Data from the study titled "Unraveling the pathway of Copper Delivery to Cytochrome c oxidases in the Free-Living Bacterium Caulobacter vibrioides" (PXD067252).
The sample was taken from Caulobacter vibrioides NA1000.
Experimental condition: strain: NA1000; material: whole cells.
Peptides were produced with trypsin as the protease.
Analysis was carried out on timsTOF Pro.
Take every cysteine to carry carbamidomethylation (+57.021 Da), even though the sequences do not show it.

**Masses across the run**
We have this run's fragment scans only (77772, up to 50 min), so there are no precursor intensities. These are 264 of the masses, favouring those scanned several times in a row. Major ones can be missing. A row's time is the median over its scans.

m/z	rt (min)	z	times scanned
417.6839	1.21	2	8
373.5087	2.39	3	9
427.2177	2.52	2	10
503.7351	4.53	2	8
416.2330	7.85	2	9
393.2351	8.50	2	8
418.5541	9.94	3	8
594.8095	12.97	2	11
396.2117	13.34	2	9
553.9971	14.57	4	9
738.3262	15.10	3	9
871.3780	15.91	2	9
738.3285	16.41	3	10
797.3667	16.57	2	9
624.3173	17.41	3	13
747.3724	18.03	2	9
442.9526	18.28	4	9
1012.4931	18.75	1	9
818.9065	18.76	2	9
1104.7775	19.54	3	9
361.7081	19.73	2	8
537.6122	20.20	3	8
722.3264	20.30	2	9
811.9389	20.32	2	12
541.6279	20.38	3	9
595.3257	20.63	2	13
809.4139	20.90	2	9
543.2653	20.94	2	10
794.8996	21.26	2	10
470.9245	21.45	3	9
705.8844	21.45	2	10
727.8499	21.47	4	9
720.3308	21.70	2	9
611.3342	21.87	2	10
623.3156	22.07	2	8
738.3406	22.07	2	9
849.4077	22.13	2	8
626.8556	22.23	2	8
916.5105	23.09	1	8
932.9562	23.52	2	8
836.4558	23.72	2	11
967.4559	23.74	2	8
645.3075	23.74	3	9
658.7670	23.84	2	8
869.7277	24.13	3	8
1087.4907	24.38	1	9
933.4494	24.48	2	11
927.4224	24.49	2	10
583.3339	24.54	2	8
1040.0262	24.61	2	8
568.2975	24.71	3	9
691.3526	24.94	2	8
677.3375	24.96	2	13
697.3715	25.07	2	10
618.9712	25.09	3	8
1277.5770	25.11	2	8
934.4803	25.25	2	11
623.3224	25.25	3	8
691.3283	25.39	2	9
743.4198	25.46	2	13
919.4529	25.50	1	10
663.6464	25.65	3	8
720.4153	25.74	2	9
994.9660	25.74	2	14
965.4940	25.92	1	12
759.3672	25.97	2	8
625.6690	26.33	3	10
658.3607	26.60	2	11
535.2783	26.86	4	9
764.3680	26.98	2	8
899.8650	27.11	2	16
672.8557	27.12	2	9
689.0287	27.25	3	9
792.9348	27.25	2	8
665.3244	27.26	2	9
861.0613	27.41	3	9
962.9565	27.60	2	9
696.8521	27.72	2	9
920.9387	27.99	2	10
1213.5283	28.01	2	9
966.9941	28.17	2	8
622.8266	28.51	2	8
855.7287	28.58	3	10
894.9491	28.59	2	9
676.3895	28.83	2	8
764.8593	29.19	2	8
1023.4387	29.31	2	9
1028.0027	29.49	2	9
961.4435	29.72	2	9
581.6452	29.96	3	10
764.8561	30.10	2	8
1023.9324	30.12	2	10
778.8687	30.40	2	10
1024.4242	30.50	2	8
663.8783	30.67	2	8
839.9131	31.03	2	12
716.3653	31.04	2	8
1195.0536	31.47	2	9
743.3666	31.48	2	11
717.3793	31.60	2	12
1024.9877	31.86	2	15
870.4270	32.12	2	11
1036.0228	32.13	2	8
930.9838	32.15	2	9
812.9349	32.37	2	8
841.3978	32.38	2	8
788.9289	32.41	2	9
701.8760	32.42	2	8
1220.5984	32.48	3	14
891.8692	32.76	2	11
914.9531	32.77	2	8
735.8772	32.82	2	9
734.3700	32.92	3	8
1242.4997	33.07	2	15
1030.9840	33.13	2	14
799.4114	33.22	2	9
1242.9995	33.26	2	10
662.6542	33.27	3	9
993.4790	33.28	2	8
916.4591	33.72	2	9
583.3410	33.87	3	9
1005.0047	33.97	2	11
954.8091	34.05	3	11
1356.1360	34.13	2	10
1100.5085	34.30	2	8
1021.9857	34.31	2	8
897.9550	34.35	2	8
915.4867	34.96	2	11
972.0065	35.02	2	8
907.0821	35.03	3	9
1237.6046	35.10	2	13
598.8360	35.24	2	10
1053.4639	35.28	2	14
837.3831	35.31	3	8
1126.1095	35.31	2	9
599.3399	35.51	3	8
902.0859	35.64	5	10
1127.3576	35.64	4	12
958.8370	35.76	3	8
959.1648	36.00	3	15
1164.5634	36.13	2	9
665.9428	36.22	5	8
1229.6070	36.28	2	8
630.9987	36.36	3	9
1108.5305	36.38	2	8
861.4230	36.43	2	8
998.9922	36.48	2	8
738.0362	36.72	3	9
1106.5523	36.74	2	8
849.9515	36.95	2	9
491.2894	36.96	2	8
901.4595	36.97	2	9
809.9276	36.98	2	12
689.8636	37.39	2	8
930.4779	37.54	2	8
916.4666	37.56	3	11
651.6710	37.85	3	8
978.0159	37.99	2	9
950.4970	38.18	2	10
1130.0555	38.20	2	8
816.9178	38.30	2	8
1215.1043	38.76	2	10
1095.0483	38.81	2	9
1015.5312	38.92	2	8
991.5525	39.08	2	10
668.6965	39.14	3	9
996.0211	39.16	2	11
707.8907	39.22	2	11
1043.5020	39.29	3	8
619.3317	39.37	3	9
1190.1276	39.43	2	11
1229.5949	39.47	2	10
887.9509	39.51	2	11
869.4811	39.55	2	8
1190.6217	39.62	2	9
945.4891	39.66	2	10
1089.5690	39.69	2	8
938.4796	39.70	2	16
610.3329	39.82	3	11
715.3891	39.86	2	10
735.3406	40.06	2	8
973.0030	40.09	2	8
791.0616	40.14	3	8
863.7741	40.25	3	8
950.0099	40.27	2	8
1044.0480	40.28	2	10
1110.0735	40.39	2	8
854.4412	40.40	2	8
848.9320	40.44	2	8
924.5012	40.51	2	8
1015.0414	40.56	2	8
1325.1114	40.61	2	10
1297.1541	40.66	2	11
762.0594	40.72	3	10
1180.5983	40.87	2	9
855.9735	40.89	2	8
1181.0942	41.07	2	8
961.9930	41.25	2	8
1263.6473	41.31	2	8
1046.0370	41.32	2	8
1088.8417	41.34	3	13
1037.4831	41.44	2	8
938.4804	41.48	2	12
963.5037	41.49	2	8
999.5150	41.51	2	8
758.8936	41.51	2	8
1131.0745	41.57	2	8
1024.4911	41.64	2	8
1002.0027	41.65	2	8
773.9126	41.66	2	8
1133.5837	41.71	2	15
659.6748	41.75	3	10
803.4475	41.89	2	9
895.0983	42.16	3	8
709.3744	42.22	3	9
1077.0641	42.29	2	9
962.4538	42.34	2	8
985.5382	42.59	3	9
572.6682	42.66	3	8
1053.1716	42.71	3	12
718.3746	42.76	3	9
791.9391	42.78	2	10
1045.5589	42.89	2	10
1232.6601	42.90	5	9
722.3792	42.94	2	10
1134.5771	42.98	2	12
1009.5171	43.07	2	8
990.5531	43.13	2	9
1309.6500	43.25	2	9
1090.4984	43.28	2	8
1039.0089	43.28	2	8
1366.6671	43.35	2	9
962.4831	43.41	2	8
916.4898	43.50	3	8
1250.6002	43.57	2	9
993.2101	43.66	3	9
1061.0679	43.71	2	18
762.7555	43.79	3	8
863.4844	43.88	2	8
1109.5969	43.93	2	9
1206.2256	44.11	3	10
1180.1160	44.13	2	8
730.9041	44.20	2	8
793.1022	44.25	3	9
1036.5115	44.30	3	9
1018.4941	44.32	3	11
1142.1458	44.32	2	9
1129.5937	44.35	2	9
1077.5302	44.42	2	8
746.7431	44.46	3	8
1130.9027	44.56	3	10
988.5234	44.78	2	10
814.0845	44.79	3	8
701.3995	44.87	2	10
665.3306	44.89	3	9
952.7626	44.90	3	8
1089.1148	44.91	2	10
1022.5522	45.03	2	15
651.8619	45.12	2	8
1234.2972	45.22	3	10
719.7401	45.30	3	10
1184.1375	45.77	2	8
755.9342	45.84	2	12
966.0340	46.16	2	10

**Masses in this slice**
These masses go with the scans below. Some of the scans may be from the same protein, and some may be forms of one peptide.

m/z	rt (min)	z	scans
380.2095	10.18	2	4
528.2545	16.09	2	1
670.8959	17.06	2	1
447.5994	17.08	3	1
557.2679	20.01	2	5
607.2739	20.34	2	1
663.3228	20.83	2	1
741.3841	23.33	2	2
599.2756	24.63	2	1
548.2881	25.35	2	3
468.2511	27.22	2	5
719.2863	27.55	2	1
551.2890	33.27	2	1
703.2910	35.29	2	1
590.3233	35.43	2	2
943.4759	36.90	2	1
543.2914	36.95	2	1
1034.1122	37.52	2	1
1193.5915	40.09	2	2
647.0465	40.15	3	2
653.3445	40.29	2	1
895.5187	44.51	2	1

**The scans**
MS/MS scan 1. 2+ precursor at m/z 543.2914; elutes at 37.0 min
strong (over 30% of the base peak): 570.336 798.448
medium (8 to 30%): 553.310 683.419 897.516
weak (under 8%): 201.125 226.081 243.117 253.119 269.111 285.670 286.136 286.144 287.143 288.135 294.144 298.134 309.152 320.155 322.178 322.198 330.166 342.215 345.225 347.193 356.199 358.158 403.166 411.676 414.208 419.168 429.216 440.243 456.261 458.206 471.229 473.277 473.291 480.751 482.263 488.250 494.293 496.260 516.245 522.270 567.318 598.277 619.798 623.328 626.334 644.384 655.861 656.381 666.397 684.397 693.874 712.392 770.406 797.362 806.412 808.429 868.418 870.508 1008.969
Marked peaks:
345.23 y3 +LGR
473.28 y4 +Q
570.34 y5 +P
285.67 y5++
683.42 y6 +L
342.22 y6++
798.45 y7 +D
897.52 y8 +V
288.14 b3 +GMV
403.17 b4 +D
516.25 b5 +L
456.26 y4-NH3
553.31 y5-NH3
666.40 y6-NH3
Best candidate: GMVDLPQLGR
ID confidence: secure, 99%
Protein: UDP-3-O-acylglucosamine N-acyltransferase (lpxD, B8GWR3)

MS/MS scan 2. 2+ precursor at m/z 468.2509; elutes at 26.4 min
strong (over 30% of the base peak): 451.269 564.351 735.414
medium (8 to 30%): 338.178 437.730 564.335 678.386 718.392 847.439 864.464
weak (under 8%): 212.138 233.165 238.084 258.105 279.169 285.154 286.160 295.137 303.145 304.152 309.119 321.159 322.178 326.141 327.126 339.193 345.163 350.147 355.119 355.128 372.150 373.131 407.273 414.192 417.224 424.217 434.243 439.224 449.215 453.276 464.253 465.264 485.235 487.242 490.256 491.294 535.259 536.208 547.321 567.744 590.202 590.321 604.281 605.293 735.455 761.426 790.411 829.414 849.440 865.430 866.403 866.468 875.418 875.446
Marked peaks:
338.18 y2 +YR
451.27 y3 +I
564.35 y4 +L
678.39 y5 +N
735.41 y6 +G
864.46 y7 +E
258.11 b3 +AEG
372.15 b4 +N
485.24 b5 +L
321.16 y2-NH3
434.24 y3-NH3
547.32 y4-NH3
718.39 y6-NH3
847.44 y7-NH3
424.22 y7-NH3++
355.13 b4-NH3
285.15 internal GNL
Best candidate: AEGNLIYR
ID confidence: secure, 99%
Protein: Succinyl-CoA:3-ketoacid-coenzyme A transferase subunit A (CCNA_00206, A0A0H3C5D7)

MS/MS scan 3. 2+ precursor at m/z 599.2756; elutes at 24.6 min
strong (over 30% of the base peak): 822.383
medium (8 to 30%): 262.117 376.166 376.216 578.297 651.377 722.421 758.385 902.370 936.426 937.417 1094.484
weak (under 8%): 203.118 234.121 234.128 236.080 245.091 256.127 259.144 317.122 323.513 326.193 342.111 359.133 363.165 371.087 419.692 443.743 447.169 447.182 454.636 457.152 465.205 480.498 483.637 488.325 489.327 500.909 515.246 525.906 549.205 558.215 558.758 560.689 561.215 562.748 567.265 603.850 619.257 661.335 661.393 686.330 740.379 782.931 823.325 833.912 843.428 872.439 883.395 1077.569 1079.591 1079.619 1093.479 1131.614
Marked peaks:
376.22 y4
578.30 y6 +MA
363.17 y7++ +M(+15.99)
822.38 y8 +P
936.43 y9 +N
262.12 b2 +NF
376.17 b3 +N
661.34 y7-CH4SO
758.39 y8-CH4SO
245.09 b2-NH3
359.13 b3-NH3
234.12 a2
447.17 internal PM(+15.99)MA
619.26 internal PM(+15.99)MATA
Best candidate: NFNPM(+15.99)MATAGK
ID confidence: probable, 95%
Protein: Succinyl-CoA:3-ketoacid-coenzyme A transferase subunit A (CCNA_00206, A0A0H3C5D7)

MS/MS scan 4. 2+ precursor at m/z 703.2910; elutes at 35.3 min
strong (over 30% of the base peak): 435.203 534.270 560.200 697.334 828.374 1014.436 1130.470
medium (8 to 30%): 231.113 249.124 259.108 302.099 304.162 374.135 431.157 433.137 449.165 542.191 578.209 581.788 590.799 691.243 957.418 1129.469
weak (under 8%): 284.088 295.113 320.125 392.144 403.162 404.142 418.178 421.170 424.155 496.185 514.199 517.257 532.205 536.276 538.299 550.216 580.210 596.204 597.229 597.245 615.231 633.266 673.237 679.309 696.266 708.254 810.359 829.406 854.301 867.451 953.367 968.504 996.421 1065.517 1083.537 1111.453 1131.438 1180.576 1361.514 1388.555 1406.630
Marked peaks:
304.16 y2 +ER
435.20 y3 +M
534.27 y4 +V
697.33 y5 +Y
828.37 y6 +M
957.42 y7 +E
1014.44 y8 +G
1129.47 y9 +D
392.14 b3 +EFD
449.17 b4 +G
578.21 b5 +E
418.18 y3-NH3
810.36 y6-H2O
996.42 y8-H2O
1111.45 y9-H2O
259.11 b2-H2O
374.14 b3-H2O
431.16 b4-H2O
560.20 b5-H2O
691.24 b6-H2O
854.30 b7-H2O
953.37 b8-H2O
249.12 a2
421.17 a4
550.22 a5
284.09 internal DGE-H2O
295.11 internal MY
302.10 internal DGE
320.13 internal FDG
424.16 internal EMY
433.14 internal DGEM
Best candidate: EFDGEMYVMER
ID confidence: secure, 99%
Protein: Succinyl-CoA:3-ketoacid-coenzyme A transferase subunit A (CCNA_00206, A0A0H3C5D7)

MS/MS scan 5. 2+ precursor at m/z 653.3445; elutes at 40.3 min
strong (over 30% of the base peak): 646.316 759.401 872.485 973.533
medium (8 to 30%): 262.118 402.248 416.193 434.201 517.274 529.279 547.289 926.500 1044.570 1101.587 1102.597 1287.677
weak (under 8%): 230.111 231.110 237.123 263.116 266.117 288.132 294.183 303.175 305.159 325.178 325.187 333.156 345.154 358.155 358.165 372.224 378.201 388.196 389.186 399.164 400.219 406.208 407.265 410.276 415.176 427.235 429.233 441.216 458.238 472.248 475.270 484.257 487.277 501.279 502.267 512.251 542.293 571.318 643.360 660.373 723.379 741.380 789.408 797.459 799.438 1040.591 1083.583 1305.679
Marked peaks:
303.18 y3 +AGR
402.25 y4 +V
517.27 y5 +D
646.32 y6 +E
759.40 y7 +I
872.49 y8 +L
973.53 y9 +T
1044.57 y10 +A
1101.59 y11 +G
262.12 b3 +GFG
333.16 b4 +A
434.20 b5 +T
547.29 b6 +L
660.37 b7 +I
789.41 b8 +E
1083.58 y11-H2O
542.29 y11-H2O++
416.19 b5-H2O
529.28 b6-H2O
305.16 a4
406.21 a5
1305.68 precursor
1102.60 y11 iso1
Best candidate: GFGATLIEDVAGR
ID confidence: secure, 99%
Protein: histidine kinase (CCNA_03675, A0A0H3CCT3)
Probably mixed in: TYLEAGYVIFK/2 at m/z 652.35, with y2 294.18, b3 378.20, y3 407.27, y7 797.46, y8 926.50

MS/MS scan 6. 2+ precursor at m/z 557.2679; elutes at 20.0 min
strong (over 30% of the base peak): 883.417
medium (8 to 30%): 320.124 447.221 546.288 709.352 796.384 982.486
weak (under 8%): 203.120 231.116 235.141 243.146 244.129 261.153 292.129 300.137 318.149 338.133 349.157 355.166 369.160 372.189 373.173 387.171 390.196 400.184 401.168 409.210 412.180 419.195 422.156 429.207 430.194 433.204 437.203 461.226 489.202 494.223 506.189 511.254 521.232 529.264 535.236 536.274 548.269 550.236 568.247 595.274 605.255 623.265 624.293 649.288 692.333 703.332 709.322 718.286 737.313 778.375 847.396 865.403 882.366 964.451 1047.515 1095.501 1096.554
Marked peaks:
261.15 y2 +NK
390.20 y3 +E
447.22 y4 +G
546.29 y5 +V
709.35 y6 +Y
796.38 y7 +S
883.42 y8 +S
982.49 y9 +V
231.12 b2 +MV
318.15 b3 +S
568.25 b5 +SY
243.15 y2-H2O
244.13 y2-NH3
372.19 y3-H2O
373.17 y3-NH3
429.21 y4-H2O
430.19 y4-NH3
529.26 y5-NH3
778.38 y7-H2O
865.40 y8-H2O
433.20 y8-H2O++
300.14 b3-H2O
387.17 b4-H2O
550.24 b5-H2O
203.12 a2
320.12 internal SSY-H2O
338.13 internal SSY
400.18 internal VGEN
437.20 internal VSSY
Best candidate: MVSSYVGENK
ID confidence: secure, 99%
Protein: Succinyl-CoA:3-ketoacid-coenzyme A transferase subunit A (CCNA_00206, A0A0H3C5D7)

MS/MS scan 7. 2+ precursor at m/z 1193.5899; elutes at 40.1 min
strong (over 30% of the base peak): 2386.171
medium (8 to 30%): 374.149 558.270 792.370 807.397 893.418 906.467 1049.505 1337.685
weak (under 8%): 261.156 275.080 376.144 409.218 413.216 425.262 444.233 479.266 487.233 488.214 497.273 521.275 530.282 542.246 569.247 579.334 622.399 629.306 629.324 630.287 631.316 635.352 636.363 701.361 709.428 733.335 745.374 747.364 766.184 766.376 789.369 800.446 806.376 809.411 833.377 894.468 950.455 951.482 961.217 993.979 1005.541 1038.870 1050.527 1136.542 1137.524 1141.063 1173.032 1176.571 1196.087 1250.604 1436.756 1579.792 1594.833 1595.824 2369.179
Marked peaks:
261.16 y3 +GGK
479.27 y5 +AF
635.35 y7 +GV
807.40 y9 +GD
906.47 y10 +V
1005.54 y11 +V
1337.69 y15
1436.76 y16 +V
1594.83 y18 +TG
275.08 b2 +NC
374.15 b3 +V
487.23 b4 +L
558.27 b5 +A
629.31 b6 +A
792.37 b7 +Y
893.42 b8 +T
950.46 b9 +G
1049.51 b10 +V
1136.54 b11 +S
1579.79 b16
1176.57 y13-NH3
2386.17 precursor
1595.82 y18 iso1
Best candidate: NCVLAAYTGVSGSTVVGDGVAFGGK
ID confidence: secure, 99%
Protein: UDP-3-O-acylglucosamine N-acyltransferase (lpxD, B8GWR3)

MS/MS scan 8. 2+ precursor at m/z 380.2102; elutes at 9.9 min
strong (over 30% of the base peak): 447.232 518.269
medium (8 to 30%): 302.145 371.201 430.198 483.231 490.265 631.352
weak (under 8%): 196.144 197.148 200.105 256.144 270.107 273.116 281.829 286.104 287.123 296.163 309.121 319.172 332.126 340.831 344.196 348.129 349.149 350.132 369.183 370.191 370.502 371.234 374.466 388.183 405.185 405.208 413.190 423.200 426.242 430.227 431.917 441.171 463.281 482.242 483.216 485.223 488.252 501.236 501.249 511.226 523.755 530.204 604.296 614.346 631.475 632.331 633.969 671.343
Marked peaks:
319.17 y3 +SGR
447.23 y4 +Q
518.27 y5 +A
631.35 y6 +L
302.15 y3-NH3
430.20 y4-NH3
501.24 y5-NH3
296.16 b3-NH3
371.20 precursor-H2O++
200.11 internal AQ
Best candidate: QLAQSGR
ID confidence: secure, 98%
Protein: histidine kinase (CCNA_03675, A0A0H3CCT3)

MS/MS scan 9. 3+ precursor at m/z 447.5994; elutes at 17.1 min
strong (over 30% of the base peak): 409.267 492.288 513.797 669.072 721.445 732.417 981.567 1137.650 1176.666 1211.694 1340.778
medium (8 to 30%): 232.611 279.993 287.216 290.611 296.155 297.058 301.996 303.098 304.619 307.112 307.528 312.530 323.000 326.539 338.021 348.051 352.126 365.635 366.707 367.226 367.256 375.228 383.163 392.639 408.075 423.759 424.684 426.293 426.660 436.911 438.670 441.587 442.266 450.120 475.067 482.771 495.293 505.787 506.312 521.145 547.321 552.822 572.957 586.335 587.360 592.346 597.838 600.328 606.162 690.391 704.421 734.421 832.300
Marked peaks:
495.29 y4
592.35 y5 +P
426.29 b3 +RIR
375.23 b6++ +PPE
423.76 b7++ +P
1137.65 b9 +YK
597.84 b10++ +G
409.27 b3-NH3
506.31 b4-NH3
732.42 b6-NH3
366.71 b6-NH3++
1176.67 b10-H2O
441.59 precursor-H2O+++
1340.78 precursor
Best candidate: RIRPPEPYKGK
ID confidence: secure, 99%
Protein: Large ribosomal subunit protein uL6 (rplF, B8H4E9)

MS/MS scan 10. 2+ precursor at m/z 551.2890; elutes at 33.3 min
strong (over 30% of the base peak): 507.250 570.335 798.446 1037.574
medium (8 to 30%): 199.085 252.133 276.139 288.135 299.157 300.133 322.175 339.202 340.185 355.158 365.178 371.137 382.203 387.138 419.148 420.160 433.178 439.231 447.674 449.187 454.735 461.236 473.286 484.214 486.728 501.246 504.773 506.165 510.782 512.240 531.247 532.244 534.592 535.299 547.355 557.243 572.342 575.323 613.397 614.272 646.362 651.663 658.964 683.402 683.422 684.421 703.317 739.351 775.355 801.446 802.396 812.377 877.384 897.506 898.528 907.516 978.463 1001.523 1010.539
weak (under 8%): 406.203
Relative to scan 1, this peptide measures about 16.00 Da heavier. Recurring here: scan 1's y4, y5, y6, y7 and y8. Shifted by that mass: scan 1's b5 to 532.24.
Marked peaks:
473.29 y4
570.34 y5 +P
683.42 y6 +L
798.45 y7 +D
897.51 y8 +V
532.24 b5
739.35 b7-H2O
276.14 a3
339.20 internal LPQ
Best candidate: GM(+15.99)VDLPQLGR
ID confidence: secure, 99%
Protein: UDP-3-O-acylglucosamine N-acyltransferase (lpxD, B8GWR3)

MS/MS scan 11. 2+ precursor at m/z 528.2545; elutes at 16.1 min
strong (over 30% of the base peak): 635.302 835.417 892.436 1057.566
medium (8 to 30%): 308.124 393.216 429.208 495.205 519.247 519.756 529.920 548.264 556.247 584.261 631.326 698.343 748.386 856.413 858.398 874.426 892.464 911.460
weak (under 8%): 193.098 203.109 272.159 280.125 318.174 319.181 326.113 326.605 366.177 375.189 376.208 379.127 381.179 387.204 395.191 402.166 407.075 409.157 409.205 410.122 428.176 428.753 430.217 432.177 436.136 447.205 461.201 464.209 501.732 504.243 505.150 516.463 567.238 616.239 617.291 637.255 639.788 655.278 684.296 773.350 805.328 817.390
Marked peaks:
318.17 y3 +NGK
548.26 y5 +TE
635.30 y6 +S
748.39 y7 +L
835.42 y8 +S
892.44 y9 +G
308.12 b3 +YGS
429.21 y4-H2O
617.29 y6-H2O
366.18 y7-NH3++
409.21 y8-H2O++
874.43 y9-H2O
193.10 a2
280.13 a3
519.25 precursor-H2O++
Best candidate: YGSLSTENGK
ID confidence: secure, 99%
Protein: histidine kinase (CCNA_03675, A0A0H3CCT3)

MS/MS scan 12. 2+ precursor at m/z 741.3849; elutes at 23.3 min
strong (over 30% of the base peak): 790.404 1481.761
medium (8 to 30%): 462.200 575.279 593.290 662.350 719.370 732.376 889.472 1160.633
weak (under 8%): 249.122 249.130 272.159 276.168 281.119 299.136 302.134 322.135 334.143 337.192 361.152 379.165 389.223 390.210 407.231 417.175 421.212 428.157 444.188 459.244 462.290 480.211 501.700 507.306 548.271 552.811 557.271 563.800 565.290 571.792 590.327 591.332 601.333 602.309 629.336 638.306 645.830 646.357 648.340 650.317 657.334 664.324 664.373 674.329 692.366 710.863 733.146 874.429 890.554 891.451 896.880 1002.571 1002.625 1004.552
Marked peaks:
276.17 y2 +TR
590.33 y5 +GKE
719.37 y6 +E
790.40 y7 +A
889.47 y8 +V
1002.57 y9 +L
1160.63 y11 +GT
662.35 y12++ +Y
322.14 b3 +TGY
379.17 b4 +G
480.21 b5 +T
593.29 b6 +L
692.37 b7 +V
361.15 b4-H2O
462.20 b5-H2O
575.28 b6-H2O
874.43 b9-H2O
664.37 a7
732.38 precursor-H2O++
1481.76 precursor
272.16 internal GTL
Best candidate: TGYGTLVAEGKETR
ID confidence: secure, 99%
Protein: Succinyl-CoA:3-ketoacid-coenzyme A transferase subunit A (CCNA_00206, A0A0H3C5D7)

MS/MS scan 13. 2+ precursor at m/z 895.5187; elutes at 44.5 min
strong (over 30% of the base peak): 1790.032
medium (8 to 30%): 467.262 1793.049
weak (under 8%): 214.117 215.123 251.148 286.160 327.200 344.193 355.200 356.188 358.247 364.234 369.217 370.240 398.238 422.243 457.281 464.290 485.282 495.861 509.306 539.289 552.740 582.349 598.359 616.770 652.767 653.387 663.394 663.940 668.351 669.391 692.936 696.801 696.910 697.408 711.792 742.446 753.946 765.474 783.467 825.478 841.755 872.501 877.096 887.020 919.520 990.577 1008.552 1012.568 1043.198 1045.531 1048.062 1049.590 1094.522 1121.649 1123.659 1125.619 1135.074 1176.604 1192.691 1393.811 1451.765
Marked peaks:
742.45 y7
1008.55 y9 +HE
1121.65 y10 +L
1192.69 y11 +A
653.39 y12++ +L
696.91 y13++ +S
214.12 b3 +AAA
398.24 b5 +AL
598.36 b7 +SL
669.39 b8 +A
919.52 b10 +LH
467.26 b6-H2O
887.02 precursor-NH3++
1790.03 precursor
697.41 y13++ iso1
Best candidate: AAAALSLALHELAVNAVR
ID confidence: probable, 90%
Protein: histidine kinase (CCNA_03675, A0A0H3CCT3)

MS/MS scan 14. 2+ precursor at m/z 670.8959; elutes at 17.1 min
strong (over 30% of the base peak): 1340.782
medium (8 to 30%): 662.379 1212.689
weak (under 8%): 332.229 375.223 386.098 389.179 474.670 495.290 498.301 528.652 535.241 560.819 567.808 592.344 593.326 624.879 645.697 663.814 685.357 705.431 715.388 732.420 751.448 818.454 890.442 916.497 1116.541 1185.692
Same neutral mass as scan 9, in a different charge state and at about the same time. Shared peaks include scan 9's b6++, y4 and y5.
Marked peaks:
332.23 y3 +KGK
495.29 y4 +Y
592.34 y5 +P
375.22 b6++
732.42 b6-NH3
560.82 b9-NH3++
662.38 precursor-NH3++
1340.78 precursor
Best candidate: RIRPPEPYKGK
ID confidence: probable, 90%
Protein: Large ribosomal subunit protein uL6 (rplF, B8H4E9)

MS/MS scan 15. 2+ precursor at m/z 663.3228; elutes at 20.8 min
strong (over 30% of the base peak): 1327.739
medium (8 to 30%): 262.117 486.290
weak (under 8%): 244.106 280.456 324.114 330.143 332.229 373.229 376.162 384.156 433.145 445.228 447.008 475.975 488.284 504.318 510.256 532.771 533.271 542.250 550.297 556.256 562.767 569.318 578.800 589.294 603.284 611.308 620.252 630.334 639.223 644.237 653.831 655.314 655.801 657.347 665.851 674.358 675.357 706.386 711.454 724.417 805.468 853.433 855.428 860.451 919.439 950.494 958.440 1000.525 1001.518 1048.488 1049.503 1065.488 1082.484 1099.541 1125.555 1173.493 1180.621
Relative to scan 3, the neutral mass is about 128.09 Da heavier. Shared peaks include scan 3's b2 and b3. Moved by the same mass: scan 3's y4 to 504.32 (y5 here), y6 to 706.39 (y7 here), y8 to 950.49 (y9 here).
Marked peaks:
332.23 y3 +GKK
504.32 y5 +TA
706.39 y7 +MA
853.43 y8 +M(+15.99)
950.49 y9 +P
532.77 y10++ +N
262.12 b2 +NF
376.16 b3 +N
620.25 b5 +PM(+15.99)
1000.53 y10-CH4SO
244.11 b2-H2O
556.26 b5-CH4SO
533.27 y10++ iso1
Best candidate: NFNPM(+15.99)MATAGKK
ID confidence: probable, 90%
Protein: Succinyl-CoA:3-ketoacid-coenzyme A transferase subunit A (CCNA_00206, A0A0H3C5D7)

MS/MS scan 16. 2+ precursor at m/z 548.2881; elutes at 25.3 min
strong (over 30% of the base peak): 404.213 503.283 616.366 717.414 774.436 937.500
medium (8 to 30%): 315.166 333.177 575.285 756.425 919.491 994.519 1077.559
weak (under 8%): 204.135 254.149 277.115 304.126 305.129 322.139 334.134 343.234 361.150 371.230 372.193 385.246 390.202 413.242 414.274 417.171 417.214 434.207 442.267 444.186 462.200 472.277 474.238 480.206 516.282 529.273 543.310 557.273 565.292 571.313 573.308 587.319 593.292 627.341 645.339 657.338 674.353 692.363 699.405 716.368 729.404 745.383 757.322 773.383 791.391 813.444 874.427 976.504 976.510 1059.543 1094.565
Relative to scan 12, the neutral mass is about 386.19 Da lighter. Recurring here: scan 12's b3, b5, b6 and b7. Shifted by that mass: scan 12's y5 to 204.14 (y2 here), y6 to 333.18 (y3 here), y7 to 404.21 (y4 here), y8 to 503.28 (y5 here), y9 to 616.37 (y6 here).
Marked peaks:
204.14 y2 +GK
333.18 y3 +E
404.21 y4 +A
503.28 y5 +V
616.37 y6 +L
717.41 y7 +T
774.44 y8 +G
937.50 y9 +Y
994.52 y10 +G
322.14 b3 +TGY
480.21 b5 +GT
593.29 b6 +L
692.36 b7 +V
315.17 y3-H2O
699.41 y7-H2O
756.43 y8-H2O
919.49 y9-H2O
976.51 y10-H2O
304.13 b3-H2O
361.15 b4-H2O
462.20 b5-H2O
575.29 b6-H2O
674.35 b7-H2O
745.38 b8-H2O
874.43 b9-H2O
371.23 internal GTLV
385.25 internal TLVA
413.24 internal LVAE
Best candidate: TGYGTLVAEGK
ID confidence: secure, 99%
Protein: Succinyl-CoA:3-ketoacid-coenzyme A transferase subunit A (CCNA_00206, A0A0H3C5D7)

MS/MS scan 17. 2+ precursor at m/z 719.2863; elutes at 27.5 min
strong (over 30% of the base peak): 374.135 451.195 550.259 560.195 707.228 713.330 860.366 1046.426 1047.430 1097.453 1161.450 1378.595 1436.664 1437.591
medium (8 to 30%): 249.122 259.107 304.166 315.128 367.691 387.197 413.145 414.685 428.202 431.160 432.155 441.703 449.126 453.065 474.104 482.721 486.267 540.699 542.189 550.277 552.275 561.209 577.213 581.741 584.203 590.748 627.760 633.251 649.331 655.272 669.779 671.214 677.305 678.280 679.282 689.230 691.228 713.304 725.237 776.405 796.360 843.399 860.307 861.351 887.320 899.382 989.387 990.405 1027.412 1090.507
Relative to scan 4, the neutral mass is about 31.99 Da heavier. The peaks in common include scan 4's y2. Shifted by that mass: that scan's y6 to 860.37, y7 to 989.39, y8 to 1046.43, y9 to 1161.45.
Marked peaks:
304.17 y2 +ER
451.20 y3 +M(+15.99)
550.26 y4 +V
713.33 y5 +Y
860.37 y6 +M(+15.99)
989.39 y7 +E
1046.43 y8 +G
1161.45 y9 +D
725.24 b6
387.20 y3-CH4SO
486.27 y4-CH4SO
649.33 y5-CH4SO
796.36 y6-CH4SO
1097.45 y9-CH4SO
259.11 b2-H2O
374.14 b3-H2O
431.16 b4-H2O
560.20 b5-H2O
707.23 b6-H2O
249.12 a2
Best candidate: EFDGEM(+15.99)YVM(+15.99)ER
ID confidence: secure, 99%
Protein: Succinyl-CoA:3-ketoacid-coenzyme A transferase subunit A (CCNA_00206, A0A0H3C5D7)

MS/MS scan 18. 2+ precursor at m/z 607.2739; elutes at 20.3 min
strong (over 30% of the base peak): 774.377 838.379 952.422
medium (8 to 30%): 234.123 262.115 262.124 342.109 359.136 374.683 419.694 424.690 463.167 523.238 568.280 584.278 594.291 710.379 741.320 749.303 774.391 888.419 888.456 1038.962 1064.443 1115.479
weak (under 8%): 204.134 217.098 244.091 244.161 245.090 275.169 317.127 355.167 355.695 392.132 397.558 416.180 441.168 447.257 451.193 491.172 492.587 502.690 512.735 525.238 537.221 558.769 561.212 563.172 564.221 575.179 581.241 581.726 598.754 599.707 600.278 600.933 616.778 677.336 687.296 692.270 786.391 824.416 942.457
Compared with scan 3, the neutral mass is about 16.00 Da heavier. Shared peaks include that scan's b2. Moved by the same mass: that scan's y6 to 594.29, y8 to 838.38, y9 to 952.42.
Marked peaks:
204.13 y2 +GK
275.17 y3 +A
447.26 y5 +AT
594.29 y6 +M(+15.99)
741.32 y7 +M(+15.99)
838.38 y8 +P
419.69 y8++
952.42 y9 +N
262.12 b2 +NF
774.38 y8-CH4SO
888.42 y9-CH4SO
245.09 b2-NH3
359.14 b3-NH3
234.12 a2
598.75 precursor-NH3++
392.13 internal PM(+15.99)M(+15.99)
463.17 internal PM(+15.99)M(+15.99)A
Best candidate: NFNPM(+15.99)M(+15.99)ATAGK
ID confidence: secure, 99%
Protein: Succinyl-CoA:3-ketoacid-coenzyme A transferase subunit A (CCNA_00206, A0A0H3C5D7)

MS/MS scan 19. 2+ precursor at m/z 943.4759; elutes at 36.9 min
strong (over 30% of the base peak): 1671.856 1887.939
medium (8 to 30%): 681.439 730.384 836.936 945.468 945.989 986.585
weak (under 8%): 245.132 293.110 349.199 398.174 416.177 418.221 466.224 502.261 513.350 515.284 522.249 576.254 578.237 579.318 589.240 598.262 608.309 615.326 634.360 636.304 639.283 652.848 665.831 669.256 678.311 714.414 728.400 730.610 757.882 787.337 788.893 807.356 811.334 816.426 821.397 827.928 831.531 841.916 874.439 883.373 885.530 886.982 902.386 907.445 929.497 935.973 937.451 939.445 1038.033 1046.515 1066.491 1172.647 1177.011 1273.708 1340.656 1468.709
Marked peaks:
513.35 y4
681.44 y6 +PA
885.53 y8 +GF
986.59 y9 +T
1172.65 y10 +W
1273.71 y11 +T
730.38 y13++ +GE
1671.86 y15 +PD
827.93 y15-NH3++
Best candidate: DVPDGETWTGFPARPLK
ID confidence: secure, 99%
Protein: UDP-3-O-acylglucosamine N-acyltransferase (lpxD, B8GWR3)

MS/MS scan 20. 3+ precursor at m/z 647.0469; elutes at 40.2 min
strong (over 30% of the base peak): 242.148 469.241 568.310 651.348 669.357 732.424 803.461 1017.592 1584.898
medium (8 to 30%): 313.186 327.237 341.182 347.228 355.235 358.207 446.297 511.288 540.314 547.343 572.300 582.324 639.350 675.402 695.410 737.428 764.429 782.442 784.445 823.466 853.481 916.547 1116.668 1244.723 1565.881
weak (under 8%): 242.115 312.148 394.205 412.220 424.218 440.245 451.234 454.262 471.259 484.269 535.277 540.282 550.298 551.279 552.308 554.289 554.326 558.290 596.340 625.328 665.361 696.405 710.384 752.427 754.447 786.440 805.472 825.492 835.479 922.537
Marked peaks:
347.23 y3 +TVK
446.30 y4 +V
547.34 y5 +T
675.40 y6 +Q
732.42 y7 +G
803.46 y8 +A
916.55 y9 +L
1017.59 y10 +T
1116.67 y11 +V
1244.72 y12 +Q
1584.90 y16
242.15 b3 +AVA
355.24 b4 +I
596.34 b7 +PSG
695.41 b8 +V
823.47 b9 +Q
922.54 b10 +V
358.21 y7-NH3++
786.44 y8-NH3
784.45 y16-NH3++
327.24 a4
242.12 internal PSG
341.18 internal PSGV
469.24 internal PSGVQ
568.31 internal PSGVQV
Best candidate: AVAIPSGVQVTLAGQTVTVK
ID confidence: secure, 99%
Protein: Large ribosomal subunit protein uL6 (rplF, B8H4E9)

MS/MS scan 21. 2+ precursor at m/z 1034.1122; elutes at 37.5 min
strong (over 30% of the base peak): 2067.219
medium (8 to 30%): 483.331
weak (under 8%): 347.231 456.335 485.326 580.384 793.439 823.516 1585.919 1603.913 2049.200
Against scan 20, the neutral mass is about 128.09 Da heavier. Recurring here: that scan's y3. Moved by the same mass: scan 20's b4 to 483.33 (b5 here), b8 to 823.52 (b9 here).
Marked peaks:
347.23 y3 +TVK
483.33 b5
580.38 b6 +P
823.52 b9 +SGV
1603.91 b17-H2O
2067.22 precursor
Best candidate: KAVAIPSGVQVTLAGQTVTVK
ID confidence: uncertain, 60%
Protein: Large ribosomal subunit protein uL6 (rplF, B8H4E9), if the peptide is right

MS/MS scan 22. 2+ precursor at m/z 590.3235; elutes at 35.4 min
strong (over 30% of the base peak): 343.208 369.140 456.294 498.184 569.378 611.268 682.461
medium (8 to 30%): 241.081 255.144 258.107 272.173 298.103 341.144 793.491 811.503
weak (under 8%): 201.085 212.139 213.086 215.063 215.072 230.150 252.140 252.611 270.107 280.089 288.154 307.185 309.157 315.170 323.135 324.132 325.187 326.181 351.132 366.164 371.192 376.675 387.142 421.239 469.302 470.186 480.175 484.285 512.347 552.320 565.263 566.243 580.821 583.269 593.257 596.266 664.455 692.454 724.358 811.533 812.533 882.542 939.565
Marked peaks:
272.17 y2 +PR
343.21 y3 +A
456.29 y4 +L
569.38 y5 +L
682.46 y6 +L
811.50 y7 +E
882.54 y8 +A
939.57 y9 +G
241.08 b2 +(-17.03)-QE
298.10 b3 +G
369.14 b4 +A
498.18 b5 +E
611.27 b6 +L
724.36 b7 +L
255.14 y2-NH3
326.18 y3-NH3
793.49 y7-H2O
280.09 b3-H2O
351.13 b4-H2O
480.18 b5-H2O
593.26 b6-H2O
213.09 a2
270.11 a3
341.14 a4
470.19 a5
583.27 a6
201.09 internal AE
258.11 internal EGA
371.19 internal GAEL
469.30 internal ELLL
Best candidate: (-17.03)-QEGAELLLAPR
ID confidence: secure, 99%
Protein: Large ribosomal subunit protein uL6 (rplF, B8H4E9)

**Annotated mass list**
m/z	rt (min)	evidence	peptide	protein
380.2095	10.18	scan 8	QLAQSGR	histidine kinase (A0A0H3CCT3)
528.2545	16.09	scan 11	YGSLSTENGK	histidine kinase (A0A0H3CCT3)
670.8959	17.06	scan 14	RIRPPEPYKGK	rplF
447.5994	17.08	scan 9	RIRPPEPYKGK	rplF
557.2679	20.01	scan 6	MVSSYVGENK	Succinyl-CoA:3-ketoacid-coenzyme A transferase subunit A (A0A0H3C5D7)
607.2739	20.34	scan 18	NFNPM(+15.99)M(+15.99)ATAGK	Succinyl-CoA:3-ketoacid-coenzyme A transferase subunit A (A0A0H3C5D7)
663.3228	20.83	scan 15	NFNPM(+15.99)MATAGKK	Succinyl-CoA:3-ketoacid-coenzyme A transferase subunit A (A0A0H3C5D7)
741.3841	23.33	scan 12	TGYGTLVAEGKETR	Succinyl-CoA:3-ketoacid-coenzyme A transferase subunit A (A0A0H3C5D7)
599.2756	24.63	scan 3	NFNPM(+15.99)MATAGK	Succinyl-CoA:3-ketoacid-coenzyme A transferase subunit A (A0A0H3C5D7)
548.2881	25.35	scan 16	TGYGTLVAEGK	Succinyl-CoA:3-ketoacid-coenzyme A transferase subunit A (A0A0H3C5D7)
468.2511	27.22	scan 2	AEGNLIYR	Succinyl-CoA:3-ketoacid-coenzyme A transferase subunit A (A0A0H3C5D7)
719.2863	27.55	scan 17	EFDGEM(+15.99)YVM(+15.99)ER	Succinyl-CoA:3-ketoacid-coenzyme A transferase subunit A (A0A0H3C5D7)
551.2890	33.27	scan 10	GM(+15.99)VDLPQLGR	lpxD
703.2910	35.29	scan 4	EFDGEMYVMER	Succinyl-CoA:3-ketoacid-coenzyme A transferase subunit A (A0A0H3C5D7)
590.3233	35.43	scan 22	(-17.03)-QEGAELLLAPR	rplF
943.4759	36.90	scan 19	DVPDGETWTGFPARPLK	lpxD
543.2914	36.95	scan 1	GMVDLPQLGR	lpxD
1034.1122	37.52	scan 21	KAVAIPSGVQVTLAGQTVTVK (uncertain)	rplF, if the peptide is right
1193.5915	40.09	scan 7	NCVLAAYTGVSGSTVVGDGVAFGGK	lpxD
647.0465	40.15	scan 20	AVAIPSGVQVTLAGQTVTVK	rplF
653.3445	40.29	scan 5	GFGATLIEDVAGR	histidine kinase (A0A0H3CCT3)
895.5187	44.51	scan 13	AAAALSLALHELAVNAVR	histidine kinase (A0A0H3CCT3)

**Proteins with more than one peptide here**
- Scans 1, 7, 10 and 19: 3 peptides of UDP-3-O-acylglucosamine N-acyltransferase (lpxD, B8GWR3). These scans cover residues 200-209, 255-279 and 303-319 of its 339 residues.
- Scans 2, 3, 4, 6, 12, 15, 16, 17 and 18: 7 peptides of Succinyl-CoA:3-ketoacid-coenzyme A transferase subunit A (CCNA_00206, A0A0H3C5D7). These scans cover residues 75-84, 123-147, 163-170 and 175-186 of its 236 residues.
- Scans 5, 8, 11 and 13: 4 peptides of histidine kinase (CCNA_03675, A0A0H3CCT3). These scans cover residues 218-224, 368-395 and 427-439 of its 612 residues.
- Scans 9, 14, 20 and 22: 3 peptides of Large ribosomal subunit protein uL6 (rplF, B8H4E9). These scans cover residues 8-27, 45-55 and 150-160 of its 177 residues. Scan 21 may belong here too.